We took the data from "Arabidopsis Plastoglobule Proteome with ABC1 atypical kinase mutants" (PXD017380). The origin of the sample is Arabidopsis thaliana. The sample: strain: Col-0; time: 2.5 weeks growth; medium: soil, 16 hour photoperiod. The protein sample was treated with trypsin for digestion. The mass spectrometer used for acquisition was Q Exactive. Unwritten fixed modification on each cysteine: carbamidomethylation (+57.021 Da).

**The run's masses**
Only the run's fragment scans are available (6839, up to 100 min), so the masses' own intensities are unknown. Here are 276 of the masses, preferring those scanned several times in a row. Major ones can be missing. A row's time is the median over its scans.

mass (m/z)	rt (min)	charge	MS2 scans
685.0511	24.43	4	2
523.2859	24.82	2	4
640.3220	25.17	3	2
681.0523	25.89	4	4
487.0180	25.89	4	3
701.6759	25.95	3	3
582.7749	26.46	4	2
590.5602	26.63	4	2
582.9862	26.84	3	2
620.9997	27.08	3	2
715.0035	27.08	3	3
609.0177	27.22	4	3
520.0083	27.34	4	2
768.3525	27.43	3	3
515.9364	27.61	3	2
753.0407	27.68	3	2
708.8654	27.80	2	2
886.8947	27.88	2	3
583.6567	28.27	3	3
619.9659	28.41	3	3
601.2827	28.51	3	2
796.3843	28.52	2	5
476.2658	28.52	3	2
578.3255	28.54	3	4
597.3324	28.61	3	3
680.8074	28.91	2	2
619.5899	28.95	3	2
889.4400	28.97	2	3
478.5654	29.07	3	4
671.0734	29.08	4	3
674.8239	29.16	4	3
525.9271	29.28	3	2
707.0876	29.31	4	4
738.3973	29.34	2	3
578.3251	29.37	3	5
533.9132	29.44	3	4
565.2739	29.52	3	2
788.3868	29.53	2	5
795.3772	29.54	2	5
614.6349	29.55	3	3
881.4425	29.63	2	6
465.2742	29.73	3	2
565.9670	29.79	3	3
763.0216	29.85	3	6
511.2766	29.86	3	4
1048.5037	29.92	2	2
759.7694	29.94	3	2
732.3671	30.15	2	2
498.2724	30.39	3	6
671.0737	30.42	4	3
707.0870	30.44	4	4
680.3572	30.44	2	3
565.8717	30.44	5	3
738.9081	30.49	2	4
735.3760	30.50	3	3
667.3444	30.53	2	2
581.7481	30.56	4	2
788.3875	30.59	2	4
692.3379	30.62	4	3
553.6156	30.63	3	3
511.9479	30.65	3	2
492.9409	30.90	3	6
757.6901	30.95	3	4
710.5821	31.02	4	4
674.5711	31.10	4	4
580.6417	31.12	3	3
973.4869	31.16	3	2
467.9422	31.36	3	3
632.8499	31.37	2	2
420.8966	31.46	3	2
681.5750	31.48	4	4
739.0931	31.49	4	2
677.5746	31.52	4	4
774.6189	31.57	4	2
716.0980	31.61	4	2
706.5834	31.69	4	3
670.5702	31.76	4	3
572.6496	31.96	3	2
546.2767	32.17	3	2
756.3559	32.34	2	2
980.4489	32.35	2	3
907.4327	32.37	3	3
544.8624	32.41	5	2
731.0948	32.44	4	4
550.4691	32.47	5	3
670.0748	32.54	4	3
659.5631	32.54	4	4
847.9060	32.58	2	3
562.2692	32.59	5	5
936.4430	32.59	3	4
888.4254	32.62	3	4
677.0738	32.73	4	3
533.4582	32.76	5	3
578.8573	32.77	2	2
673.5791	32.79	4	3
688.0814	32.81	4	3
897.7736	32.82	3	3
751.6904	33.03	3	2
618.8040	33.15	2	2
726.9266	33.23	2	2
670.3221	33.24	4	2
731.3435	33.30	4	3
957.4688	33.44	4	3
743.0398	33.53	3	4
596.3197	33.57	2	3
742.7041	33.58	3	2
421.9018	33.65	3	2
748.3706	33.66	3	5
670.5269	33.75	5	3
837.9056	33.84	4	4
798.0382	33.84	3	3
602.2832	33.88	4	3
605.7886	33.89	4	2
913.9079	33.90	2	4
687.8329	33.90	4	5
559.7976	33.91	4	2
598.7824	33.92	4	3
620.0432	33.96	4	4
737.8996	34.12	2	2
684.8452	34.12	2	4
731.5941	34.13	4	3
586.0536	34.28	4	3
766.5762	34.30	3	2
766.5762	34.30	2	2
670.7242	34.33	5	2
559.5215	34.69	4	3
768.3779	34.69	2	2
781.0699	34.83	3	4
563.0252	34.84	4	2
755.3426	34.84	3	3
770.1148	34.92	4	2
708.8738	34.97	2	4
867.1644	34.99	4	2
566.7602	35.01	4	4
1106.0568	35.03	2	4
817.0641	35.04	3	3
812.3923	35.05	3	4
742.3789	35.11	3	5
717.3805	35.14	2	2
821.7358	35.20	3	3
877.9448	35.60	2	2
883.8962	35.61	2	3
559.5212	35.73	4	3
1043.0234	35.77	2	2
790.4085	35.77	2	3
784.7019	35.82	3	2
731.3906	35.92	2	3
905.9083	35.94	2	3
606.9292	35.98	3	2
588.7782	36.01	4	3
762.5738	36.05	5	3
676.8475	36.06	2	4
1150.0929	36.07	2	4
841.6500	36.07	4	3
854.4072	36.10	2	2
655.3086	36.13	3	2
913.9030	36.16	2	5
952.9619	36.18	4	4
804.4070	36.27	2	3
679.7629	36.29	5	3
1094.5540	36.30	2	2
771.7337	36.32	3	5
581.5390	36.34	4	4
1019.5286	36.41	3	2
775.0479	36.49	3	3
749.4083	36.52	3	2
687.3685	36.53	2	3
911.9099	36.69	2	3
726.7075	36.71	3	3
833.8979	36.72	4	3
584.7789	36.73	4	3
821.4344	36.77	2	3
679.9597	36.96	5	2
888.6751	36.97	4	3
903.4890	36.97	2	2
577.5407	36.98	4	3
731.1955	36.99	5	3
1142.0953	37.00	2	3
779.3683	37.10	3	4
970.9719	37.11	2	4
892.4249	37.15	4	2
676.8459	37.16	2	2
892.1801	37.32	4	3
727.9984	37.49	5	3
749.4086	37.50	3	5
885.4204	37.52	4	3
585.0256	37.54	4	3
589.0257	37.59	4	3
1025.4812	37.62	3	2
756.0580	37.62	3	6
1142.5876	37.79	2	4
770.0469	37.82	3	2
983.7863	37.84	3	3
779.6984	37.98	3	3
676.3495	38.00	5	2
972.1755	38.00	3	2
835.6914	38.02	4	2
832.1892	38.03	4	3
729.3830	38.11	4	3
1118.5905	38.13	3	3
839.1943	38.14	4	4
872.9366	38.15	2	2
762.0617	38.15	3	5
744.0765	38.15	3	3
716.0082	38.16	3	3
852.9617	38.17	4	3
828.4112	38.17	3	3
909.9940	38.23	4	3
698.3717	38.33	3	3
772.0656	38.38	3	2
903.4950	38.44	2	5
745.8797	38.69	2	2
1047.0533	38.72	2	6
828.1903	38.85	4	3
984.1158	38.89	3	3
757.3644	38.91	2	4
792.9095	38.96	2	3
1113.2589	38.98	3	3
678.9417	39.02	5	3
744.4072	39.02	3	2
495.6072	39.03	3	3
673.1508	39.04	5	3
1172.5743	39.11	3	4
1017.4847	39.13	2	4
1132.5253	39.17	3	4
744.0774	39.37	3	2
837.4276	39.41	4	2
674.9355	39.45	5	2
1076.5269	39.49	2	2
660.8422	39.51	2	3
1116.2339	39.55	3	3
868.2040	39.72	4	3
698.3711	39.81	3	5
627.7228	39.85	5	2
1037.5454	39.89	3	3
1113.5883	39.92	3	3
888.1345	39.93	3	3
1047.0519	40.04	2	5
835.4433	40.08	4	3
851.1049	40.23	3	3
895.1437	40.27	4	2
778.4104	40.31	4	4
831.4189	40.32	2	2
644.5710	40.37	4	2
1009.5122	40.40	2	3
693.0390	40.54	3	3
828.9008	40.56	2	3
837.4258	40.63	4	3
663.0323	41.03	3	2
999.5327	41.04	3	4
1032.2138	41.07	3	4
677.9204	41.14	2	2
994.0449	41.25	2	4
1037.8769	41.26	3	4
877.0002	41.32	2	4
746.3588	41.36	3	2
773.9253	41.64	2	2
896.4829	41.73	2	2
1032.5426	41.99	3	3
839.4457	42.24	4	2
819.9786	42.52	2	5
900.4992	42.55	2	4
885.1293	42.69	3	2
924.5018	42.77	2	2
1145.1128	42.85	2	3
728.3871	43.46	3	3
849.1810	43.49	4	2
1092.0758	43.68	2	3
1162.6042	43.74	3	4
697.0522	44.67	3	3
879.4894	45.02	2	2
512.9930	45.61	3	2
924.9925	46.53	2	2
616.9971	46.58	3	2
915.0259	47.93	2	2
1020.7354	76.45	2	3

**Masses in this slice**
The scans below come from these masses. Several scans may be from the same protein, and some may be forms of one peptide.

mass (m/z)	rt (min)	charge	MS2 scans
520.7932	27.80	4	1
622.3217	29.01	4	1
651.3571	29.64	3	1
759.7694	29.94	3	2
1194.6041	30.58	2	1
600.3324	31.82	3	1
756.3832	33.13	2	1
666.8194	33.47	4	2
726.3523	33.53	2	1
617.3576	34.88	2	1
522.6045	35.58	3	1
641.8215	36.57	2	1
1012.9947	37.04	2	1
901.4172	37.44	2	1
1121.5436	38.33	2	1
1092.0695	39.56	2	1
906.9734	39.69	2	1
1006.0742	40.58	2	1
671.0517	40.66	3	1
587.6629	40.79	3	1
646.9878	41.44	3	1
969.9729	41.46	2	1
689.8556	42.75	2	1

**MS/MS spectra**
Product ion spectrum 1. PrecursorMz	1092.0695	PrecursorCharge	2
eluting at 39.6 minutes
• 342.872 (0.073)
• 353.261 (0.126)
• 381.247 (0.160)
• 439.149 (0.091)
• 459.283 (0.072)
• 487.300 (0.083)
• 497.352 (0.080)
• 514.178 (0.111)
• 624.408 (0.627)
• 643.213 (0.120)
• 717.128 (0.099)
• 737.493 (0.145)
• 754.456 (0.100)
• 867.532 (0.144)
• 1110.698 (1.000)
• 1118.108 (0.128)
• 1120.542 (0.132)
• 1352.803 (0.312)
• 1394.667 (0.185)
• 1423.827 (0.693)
Suggested sequence: EESEGEVANQPLYLPGLIPK [high, 90%]
From: Phytyl ester synthase 1, chloroplastic (PES1, Q9ZVN2)
Peak labels: 381.25 is internal LPGL, 514.18 is b5-H2O, 624.41 is y6, 643.21 is b6-H2O, 737.49 is y7, 1110.70 is y10, 1352.80 is y12, 1423.83 is y13

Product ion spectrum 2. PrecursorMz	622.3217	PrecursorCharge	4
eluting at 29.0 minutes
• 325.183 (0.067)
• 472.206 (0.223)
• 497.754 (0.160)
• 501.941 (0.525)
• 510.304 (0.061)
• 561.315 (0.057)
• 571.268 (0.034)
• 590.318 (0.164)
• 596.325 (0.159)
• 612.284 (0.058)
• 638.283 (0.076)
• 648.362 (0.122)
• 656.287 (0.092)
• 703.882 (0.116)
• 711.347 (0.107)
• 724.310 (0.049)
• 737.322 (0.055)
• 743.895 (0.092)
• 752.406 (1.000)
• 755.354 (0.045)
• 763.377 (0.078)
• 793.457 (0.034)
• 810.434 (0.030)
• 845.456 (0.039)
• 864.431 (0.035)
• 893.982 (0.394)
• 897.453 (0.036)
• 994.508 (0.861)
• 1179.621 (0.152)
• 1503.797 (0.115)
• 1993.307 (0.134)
Suggested sequence: LDPSSAEPSVPNIGKPSVVNHEGR [high, 90%]
From: F13K23.5 protein (F13K23.5, Q9LPW9)
Peak labels: 472.21 is internal PSSAE, 497.75 is y9^2+, 501.94 is y14^3+, 510.30 is internal PNIGK, 571.27 is b6, 590.32 is y11^2+, 596.33 is y17^3+, 612.28 is y5, 703.88 is y13^2+, 711.35 is y6, 743.90 is y14-NH3^2+, 752.41 is y14^2+, 810.43 is y7, 845.46 is y16^2+, 893.98 is y17^2+, 897.45 is y8, 994.51 is y9, 1179.62 is y11, 1503.80 is y14

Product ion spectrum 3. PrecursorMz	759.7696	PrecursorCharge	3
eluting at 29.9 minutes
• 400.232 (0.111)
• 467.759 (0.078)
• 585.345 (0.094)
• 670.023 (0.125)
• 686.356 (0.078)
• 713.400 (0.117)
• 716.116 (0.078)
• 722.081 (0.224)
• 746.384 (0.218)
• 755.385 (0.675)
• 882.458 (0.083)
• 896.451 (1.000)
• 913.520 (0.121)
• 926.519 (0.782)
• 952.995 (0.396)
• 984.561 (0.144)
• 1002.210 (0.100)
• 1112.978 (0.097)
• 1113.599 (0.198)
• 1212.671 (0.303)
Suggested sequence: IPSKPISQTIVEASLQGKPQR [high, 90%]
From: F13K23.5 protein (F13K23.5, Q9LPW9)
Peak labels: 400.23 is y3, 585.35 is y5, 713.40 is y6, 913.52 is y8, 926.52 is y17^2+, 984.56 is y9, 1113.60 is y10, 1212.67 is y11

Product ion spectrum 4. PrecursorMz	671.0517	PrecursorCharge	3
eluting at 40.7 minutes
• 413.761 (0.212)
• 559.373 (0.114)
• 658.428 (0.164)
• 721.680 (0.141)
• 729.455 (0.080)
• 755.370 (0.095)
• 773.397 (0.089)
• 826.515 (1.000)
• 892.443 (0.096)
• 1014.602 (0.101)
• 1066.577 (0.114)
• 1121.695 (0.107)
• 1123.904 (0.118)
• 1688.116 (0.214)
Suggested sequence: VWVGQNSLLSTPAVSAIIR [low, 60%]
From: Probable phosphoglucomutase, cytoplasmic 2 (At1g70730, Q9SGC1), if the peptide is right
Peak labels: 413.76 is y8^2+, 658.43 is y6, 729.46 is y7, 826.52 is y8, 1014.60 is y10, 1066.58 is b10-H2O

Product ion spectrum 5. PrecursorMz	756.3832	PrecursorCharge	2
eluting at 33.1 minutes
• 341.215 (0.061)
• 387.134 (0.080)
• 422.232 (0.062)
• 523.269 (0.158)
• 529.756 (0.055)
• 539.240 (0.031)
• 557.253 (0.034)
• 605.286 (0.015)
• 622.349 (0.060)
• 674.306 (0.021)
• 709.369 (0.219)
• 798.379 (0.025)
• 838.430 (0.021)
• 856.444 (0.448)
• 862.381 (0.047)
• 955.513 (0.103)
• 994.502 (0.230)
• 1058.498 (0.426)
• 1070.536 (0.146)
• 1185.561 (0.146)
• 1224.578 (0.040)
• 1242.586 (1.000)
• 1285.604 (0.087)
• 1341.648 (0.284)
Suggested sequence: VAVGDDVFSVTTSSK [very high, 99%]
From: 5'-nucleotidase domain-containing protein 4 (AN1_LOCUS25143, A0A654G9M2)
Peak labels: 422.23 is y4, 523.27 is y5, 539.24 is b6-H2O, 557.25 is b6, 622.35 is y6, 709.37 is y7, 838.43 is y8-H2O, 856.44 is y8, 955.51 is y9, 1070.54 is y10, 1185.56 is y11, 1224.58 is y12-H2O, 1242.59 is y12, 1341.65 is y13

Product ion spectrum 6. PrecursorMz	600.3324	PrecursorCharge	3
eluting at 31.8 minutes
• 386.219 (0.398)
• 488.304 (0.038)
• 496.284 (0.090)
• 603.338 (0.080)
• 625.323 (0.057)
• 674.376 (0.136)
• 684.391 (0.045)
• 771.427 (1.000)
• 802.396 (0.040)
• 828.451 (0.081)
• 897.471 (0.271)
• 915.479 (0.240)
Suggested sequence: IKLEAESGSLPADVIEK [high, 90%]
From: Pullulanase 1, chloroplastic (PU1, Q8GTR4)
Peak labels: 386.22 is b7^2+, 488.30 is y4, 603.34 is y5, 625.32 is internal PADVIE, 674.38 is y6, 684.39 is b6, 771.43 is b7, 828.45 is b8, 897.47 is b9-H2O, 915.48 is b9

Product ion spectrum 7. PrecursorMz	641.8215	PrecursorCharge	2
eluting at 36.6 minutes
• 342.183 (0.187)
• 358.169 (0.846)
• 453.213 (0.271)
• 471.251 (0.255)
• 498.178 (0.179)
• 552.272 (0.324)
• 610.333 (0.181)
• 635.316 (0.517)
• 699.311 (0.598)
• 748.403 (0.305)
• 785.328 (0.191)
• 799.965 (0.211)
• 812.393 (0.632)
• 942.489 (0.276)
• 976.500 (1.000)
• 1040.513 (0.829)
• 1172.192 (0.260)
Suggested sequence: LEDLLM(ox)VYDR [very high, 99%]
From: F13K23.5 protein (F13K23.5, Q9LPW9)
Peak labels: 453.21 is y3, 471.25 is b4, 552.27 is y4, 635.32 is y5-CH4SO, 699.31 is y5, 748.40 is y6-CH4SO, 812.39 is y6, 1040.51 is y8

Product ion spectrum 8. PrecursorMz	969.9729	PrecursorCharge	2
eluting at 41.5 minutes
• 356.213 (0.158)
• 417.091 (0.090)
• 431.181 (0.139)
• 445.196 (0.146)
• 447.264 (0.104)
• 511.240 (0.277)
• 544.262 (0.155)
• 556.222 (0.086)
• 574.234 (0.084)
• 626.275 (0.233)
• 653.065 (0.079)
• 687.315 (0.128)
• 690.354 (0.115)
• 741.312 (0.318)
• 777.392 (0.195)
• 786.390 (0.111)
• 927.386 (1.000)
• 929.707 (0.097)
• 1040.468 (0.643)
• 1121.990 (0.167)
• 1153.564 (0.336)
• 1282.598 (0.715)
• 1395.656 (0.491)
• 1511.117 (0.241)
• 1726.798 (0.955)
Suggested sequence: IVSDEIELLWDDGYGSK [very high, 99%]
From: Phytyl ester synthase 1, chloroplastic (PES1, Q9ZVN2)
Peak labels: 431.18 is internal VSDE, 445.20 is internal SDEI, 544.26 is b5, 626.28 is y6, 741.31 is y7, 786.39 is b7, 927.39 is y8, 1040.47 is y9, 1153.56 is y10, 1282.60 is y11, 1395.66 is y12, 1726.80 is y15

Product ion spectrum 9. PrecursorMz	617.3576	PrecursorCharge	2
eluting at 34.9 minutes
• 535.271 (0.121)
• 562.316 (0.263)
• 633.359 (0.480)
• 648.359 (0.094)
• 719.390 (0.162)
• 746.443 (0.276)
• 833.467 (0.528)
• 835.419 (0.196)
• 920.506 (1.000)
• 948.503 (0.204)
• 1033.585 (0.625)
Suggested sequence: VTLSSLASAVSAK [very high, 99%]
From: Translation initiation factor IF-2, chloroplastic (At1g17220, Q9SHI1)
Peak labels: 562.32 is y6, 633.36 is y7, 746.44 is y8, 833.47 is y9, 920.51 is y10, 1033.59 is y11

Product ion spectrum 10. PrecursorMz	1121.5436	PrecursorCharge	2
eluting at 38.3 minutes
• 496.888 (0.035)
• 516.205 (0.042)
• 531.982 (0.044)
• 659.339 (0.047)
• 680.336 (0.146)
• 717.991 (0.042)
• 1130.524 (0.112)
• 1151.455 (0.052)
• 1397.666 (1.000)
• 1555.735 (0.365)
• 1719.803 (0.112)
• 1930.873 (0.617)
Suggested sequence: PITPDYGTPAVTYADGVFDSR [high, 90%]
From: Alpha/beta-Hydrolases superfamily protein (MAB16.20, F4K2Y3)
Peak labels: 680.34 is y6, 1130.52 is y10, 1397.67 is y13, 1555.74 is y15, 1930.87 is y18

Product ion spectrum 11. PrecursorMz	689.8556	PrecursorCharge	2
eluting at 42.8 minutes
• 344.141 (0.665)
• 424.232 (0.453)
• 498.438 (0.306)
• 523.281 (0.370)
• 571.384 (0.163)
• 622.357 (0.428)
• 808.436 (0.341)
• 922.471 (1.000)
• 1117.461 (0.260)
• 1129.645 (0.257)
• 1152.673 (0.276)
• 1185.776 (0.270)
Suggested sequence: DDLLNWVVNYK [very high, 99%]
From: Pullulanase 1, chloroplastic (PU1, Q8GTR4)
Peak labels: 344.14 is b3, 523.28 is y4, 622.36 is y5, 808.44 is y6, 922.47 is y7

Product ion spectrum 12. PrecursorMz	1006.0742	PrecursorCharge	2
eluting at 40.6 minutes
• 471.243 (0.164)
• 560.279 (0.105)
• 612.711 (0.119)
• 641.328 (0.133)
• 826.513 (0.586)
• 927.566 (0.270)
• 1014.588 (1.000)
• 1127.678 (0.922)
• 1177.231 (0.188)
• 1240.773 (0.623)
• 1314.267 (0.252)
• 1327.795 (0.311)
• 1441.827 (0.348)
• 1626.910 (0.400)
Suggested sequence: VWVGQNSLLSTPAVSAIIR [high, 90%]
From: Probable phosphoglucomutase, cytoplasmic 2 (At1g70730, Q9SGC1)
Peak labels: 826.51 is y8, 927.57 is y9, 1014.59 is y10, 1127.68 is y11, 1240.77 is y12, 1327.80 is y13, 1441.83 is y14, 1626.91 is y16

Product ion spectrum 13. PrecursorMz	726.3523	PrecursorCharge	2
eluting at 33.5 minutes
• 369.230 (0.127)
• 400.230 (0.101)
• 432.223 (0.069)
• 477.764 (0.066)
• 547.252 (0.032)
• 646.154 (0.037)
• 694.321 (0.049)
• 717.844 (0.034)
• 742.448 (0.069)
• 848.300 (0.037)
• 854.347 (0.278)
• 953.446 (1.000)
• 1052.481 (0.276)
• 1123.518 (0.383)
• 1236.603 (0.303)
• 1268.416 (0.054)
Suggested sequence: SQLAVVCFDAEGR [very high, 99%]
From: Pullulanase 1, chloroplastic (PU1, Q8GTR4)
Peak labels: 432.22 is y4, 547.25 is y5, 694.32 is y6, 717.84 is parent-NH3^2+, 854.35 is y7, 1052.48 is y9, 1123.52 is y10, 1236.60 is y11

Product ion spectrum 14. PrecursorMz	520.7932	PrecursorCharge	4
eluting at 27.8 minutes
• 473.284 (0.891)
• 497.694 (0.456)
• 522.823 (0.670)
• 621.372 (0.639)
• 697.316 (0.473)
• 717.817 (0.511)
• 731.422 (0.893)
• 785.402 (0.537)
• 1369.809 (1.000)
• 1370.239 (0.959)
Suggested sequence: KLELHPVQVM(ox)SADEIVKK [low, 60%]
From: Pullulanase 1, chloroplastic (PU1, Q8GTR4), if the peptide is right
Peak labels: 473.28 is b8^2+, 522.82 is b9^2+, 621.37 is b5, 731.42 is y6

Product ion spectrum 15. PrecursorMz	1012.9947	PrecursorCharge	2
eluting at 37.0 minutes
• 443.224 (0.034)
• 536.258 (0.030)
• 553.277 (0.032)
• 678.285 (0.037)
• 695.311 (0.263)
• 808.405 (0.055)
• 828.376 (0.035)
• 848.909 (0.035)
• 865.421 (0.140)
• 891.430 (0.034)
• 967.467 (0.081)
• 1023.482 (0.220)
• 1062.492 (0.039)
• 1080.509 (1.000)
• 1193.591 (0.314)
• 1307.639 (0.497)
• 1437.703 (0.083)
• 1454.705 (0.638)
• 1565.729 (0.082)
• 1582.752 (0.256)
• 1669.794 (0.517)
Suggested sequence: GINASQFNLGGTGIGSFNDR [very high, 99%]
From: Pullulanase 1, chloroplastic (PU1, Q8GTR4)
Peak labels: 443.22 is b5, 553.28 is b6-H2O, 678.29 is y6-NH3, 695.31 is y6, 808.41 is y7, 865.42 is y8, 1023.48 is y10, 1062.49 is y11-H2O, 1080.51 is y11, 1193.59 is y12, 1307.64 is y13, 1454.71 is y14, 1565.73 is y15-NH3, 1582.75 is y15, 1669.79 is y16

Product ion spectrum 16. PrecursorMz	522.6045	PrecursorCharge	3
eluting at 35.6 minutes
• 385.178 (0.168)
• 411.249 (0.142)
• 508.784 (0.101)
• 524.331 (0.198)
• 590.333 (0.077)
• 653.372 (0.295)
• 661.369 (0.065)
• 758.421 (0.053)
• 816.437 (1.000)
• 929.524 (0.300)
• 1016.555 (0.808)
Suggested sequence: SFSDISIYELHVR [very high, 99%]
From: Pullulanase 1, chloroplastic (PU1, Q8GTR4)
Peak labels: 411.25 is y3, 508.78 is y8^2+, 524.33 is y4, 653.37 is y5, 816.44 is y6, 929.52 is y7, 1016.56 is y8

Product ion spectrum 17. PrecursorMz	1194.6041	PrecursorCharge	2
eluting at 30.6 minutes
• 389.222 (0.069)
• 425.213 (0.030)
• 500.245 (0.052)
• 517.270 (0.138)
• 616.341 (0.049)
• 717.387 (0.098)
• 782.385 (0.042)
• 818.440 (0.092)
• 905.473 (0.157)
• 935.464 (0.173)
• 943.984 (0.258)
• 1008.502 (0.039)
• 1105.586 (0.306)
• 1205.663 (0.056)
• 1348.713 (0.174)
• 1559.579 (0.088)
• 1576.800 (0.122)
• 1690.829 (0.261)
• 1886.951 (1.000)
Suggested sequence: ATSLEPVNNNGSVSLSTTVQNQK [very high, 99%]
From: Phytyl ester synthase 1, chloroplastic (PES1, Q9ZVN2)
Peak labels: 389.22 is y3, 425.21 is internal PVNN, 500.25 is y4-NH3, 517.27 is y4, 616.34 is y5, 717.39 is y6, 818.44 is y7, 905.47 is y8, 935.46 is y18-NH3^2+, 943.98 is y18^2+, 1008.50 is y19^2+, 1105.59 is y10, 1348.71 is y13, 1576.80 is y15, 1690.83 is y16, 1886.95 is y18

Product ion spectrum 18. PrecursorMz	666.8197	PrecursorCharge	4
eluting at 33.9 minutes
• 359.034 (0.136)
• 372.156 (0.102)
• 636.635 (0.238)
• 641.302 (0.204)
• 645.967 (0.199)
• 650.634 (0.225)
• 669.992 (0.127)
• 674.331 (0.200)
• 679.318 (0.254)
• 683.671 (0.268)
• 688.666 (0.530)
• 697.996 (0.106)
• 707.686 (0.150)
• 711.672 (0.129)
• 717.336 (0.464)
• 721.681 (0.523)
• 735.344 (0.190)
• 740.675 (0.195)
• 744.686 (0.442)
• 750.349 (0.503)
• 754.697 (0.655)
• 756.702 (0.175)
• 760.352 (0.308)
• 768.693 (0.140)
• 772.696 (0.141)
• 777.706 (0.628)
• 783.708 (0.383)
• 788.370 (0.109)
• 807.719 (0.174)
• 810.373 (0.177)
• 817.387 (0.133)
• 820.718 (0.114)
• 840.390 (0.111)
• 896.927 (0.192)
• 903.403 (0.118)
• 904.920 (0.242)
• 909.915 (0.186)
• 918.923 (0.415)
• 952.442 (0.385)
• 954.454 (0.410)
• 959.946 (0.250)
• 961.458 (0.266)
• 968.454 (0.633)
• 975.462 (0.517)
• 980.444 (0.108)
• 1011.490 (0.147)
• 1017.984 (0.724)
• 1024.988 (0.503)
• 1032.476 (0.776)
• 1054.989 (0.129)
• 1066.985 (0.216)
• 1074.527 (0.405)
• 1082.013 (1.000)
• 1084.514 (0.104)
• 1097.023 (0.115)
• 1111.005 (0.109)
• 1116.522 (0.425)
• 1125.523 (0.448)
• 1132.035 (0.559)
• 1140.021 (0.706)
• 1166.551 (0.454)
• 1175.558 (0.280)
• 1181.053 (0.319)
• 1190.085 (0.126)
Suggested sequence: unidentified

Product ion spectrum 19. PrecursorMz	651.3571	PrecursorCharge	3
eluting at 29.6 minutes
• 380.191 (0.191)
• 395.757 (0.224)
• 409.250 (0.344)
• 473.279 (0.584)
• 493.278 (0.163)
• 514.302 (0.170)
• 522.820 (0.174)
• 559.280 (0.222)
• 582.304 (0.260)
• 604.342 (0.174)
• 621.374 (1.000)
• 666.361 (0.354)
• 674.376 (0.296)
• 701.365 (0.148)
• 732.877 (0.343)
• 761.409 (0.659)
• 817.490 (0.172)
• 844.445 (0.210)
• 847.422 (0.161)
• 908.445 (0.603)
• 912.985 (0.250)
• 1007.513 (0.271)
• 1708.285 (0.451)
Suggested sequence: KLELHPVQVM(ox)SADEIVK [high, 90%]
From: Pullulanase 1, chloroplastic (PU1, Q8GTR4)
Peak labels: 409.25 is b7^2+, 473.28 is b8^2+, 493.28 is internal LELH, 514.30 is b9-NH3^2+, 522.82 is b9^2+, 559.28 is y10-H2O^2+, 604.34 is b5-NH3, 621.37 is b5, 666.36 is b12-H2O^2+, 674.38 is y6, 732.88 is b13^2+, 761.41 is y7, 817.49 is b7, 844.45 is y8-CH4SO, 847.42 is y15-NH3^2+, 908.45 is y8, 1007.51 is y9

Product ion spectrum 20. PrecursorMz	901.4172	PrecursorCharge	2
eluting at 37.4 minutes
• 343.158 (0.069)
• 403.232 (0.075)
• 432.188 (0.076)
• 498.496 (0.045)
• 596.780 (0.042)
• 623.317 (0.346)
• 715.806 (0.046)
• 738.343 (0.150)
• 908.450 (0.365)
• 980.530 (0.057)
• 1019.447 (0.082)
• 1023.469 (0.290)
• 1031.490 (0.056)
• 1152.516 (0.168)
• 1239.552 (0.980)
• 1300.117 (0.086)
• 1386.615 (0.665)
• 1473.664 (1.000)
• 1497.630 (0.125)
Suggested sequence: SAGLSFSEDGIDGYDLR [very high, 99%]
From: Pullulanase 1, chloroplastic (PU1, Q8GTR4)
Peak labels: 403.23 is y3, 623.32 is y5, 738.34 is y6, 908.45 is y8, 1023.47 is y9, 1152.52 is y10, 1239.55 is y11, 1386.62 is y12, 1473.66 is y13

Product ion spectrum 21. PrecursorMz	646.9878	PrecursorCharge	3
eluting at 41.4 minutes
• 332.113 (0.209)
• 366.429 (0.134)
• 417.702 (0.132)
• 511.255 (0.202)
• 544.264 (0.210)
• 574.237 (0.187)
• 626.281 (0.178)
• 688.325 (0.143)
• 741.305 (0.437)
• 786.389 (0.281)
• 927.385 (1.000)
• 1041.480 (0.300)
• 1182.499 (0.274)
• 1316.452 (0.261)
Same neutral mass as scan 8, in a different charge state and at about the same time. Shared peaks include that scan's b5, b7, y6, y7 and y8.
Suggested sequence: IVSDEIELLWDDGYGSK [high, 90%]
From: Phytyl ester synthase 1, chloroplastic (PES1, Q9ZVN2)
Peak labels: 332.11 is internal SDE, 511.26 is y5, 544.26 is b5, 626.28 is y6, 741.31 is y7, 786.39 is b7, 927.39 is y8

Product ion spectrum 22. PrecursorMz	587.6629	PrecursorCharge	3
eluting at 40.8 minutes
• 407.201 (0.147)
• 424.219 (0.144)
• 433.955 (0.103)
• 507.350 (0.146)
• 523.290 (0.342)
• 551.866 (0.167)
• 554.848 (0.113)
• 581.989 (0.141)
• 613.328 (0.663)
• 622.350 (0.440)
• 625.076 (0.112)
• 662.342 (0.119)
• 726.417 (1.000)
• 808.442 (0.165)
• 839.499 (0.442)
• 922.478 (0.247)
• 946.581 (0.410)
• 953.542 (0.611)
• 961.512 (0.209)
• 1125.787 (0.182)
Relative to scan 11, this peptide measures about 382.27 Da heavier. Shared peaks include that scan's y4, y5, y6 and y7. Moved by the same mass: that scan's b3 to 726.42 (b6 here).
Suggested sequence: LIRDDLLNWVVNYK [very high, 99%]
From: Pullulanase 1, chloroplastic (PU1, Q8GTR4)
Peak labels: 424.22 is y3, 523.29 is y4, 581.99 is parent-NH3^3+, 613.33 is b5, 622.35 is y5, 726.42 is b6, 808.44 is y6, 839.50 is b7, 922.48 is y7, 953.54 is b8

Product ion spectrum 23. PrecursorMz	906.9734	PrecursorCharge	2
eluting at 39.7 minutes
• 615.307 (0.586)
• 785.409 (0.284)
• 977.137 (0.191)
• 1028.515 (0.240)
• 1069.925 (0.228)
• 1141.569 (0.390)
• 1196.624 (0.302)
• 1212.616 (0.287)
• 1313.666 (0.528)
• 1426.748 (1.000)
Suggested sequence: GETVLTALQDAVPEDVR [high, 90%]
From: hypothetical protein (AT9943_LOCUS6242, A0A7G2E8P3)
Peak labels: 615.31 is y5, 785.41 is y7, 1028.52 is b10, 1141.57 is y10, 1212.62 is y11, 1313.67 is y12, 1426.75 is y13

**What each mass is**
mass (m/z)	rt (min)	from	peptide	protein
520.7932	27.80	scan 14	KLELHPVQVM(ox)SADEIVKK (uncertain)	PU1, if the peptide is right
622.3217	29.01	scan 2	LDPSSAEPSVPNIGKPSVVNHEGR	F13K23.5
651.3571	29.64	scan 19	KLELHPVQVM(ox)SADEIVK	PU1
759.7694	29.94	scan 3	IPSKPISQTIVEASLQGKPQR	F13K23.5
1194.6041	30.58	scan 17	ATSLEPVNNNGSVSLSTTVQNQK	PES1
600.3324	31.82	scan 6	IKLEAESGSLPADVIEK	PU1
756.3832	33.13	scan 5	VAVGDDVFSVTTSSK	5'-nucleotidase domain-containing protein 4 (A0A654G9M2)
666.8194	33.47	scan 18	no label	-
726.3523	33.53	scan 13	SQLAVVCFDAEGR	PU1
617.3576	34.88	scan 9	VTLSSLASAVSAK	At1g17220
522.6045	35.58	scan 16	SFSDISIYELHVR	PU1
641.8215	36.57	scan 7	LEDLLM(ox)VYDR	F13K23.5
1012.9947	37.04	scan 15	GINASQFNLGGTGIGSFNDR	PU1
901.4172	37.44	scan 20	SAGLSFSEDGIDGYDLR	PU1
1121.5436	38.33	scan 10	PITPDYGTPAVTYADGVFDSR	MAB16.20
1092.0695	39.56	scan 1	EESEGEVANQPLYLPGLIPK	PES1
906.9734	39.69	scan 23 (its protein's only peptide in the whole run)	GETVLTALQDAVPEDVR	hypothetical protein (A0A7G2E8P3) (rests on one peptide)
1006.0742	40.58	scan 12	VWVGQNSLLSTPAVSAIIR	At1g70730
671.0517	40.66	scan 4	VWVGQNSLLSTPAVSAIIR (uncertain)	At1g70730, if the peptide is right
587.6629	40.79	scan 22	LIRDDLLNWVVNYK	PU1
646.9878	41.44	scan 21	IVSDEIELLWDDGYGSK	PES1
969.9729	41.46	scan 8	IVSDEIELLWDDGYGSK	PES1
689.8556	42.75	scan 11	DDLLNWVVNYK	PU1

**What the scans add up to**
- Scans 1, 8, 17 and 21: 3 peptides of Phytyl ester synthase 1, chloroplastic (PES1, Q9ZVN2). These scans cover residues 37-59, 74-90 and 606-625 of its 704 residues.
- Scans 2, 3 and 7: 3 peptides of F13K23.5 protein (F13K23.5, Q9LPW9). These scans cover residues 350-394 and 519-528 of its 775 residues.
- Scans 6, 11, 13, 15, 16, 19, 20 and 22: 8 peptides of Pullulanase 1, chloroplastic (PU1, Q8GTR4). These scans cover residues 116-149, 173-185, 329-341, 532-545, 602-621 and 922-938 of its 965 residues. Scan 14 may belong here too.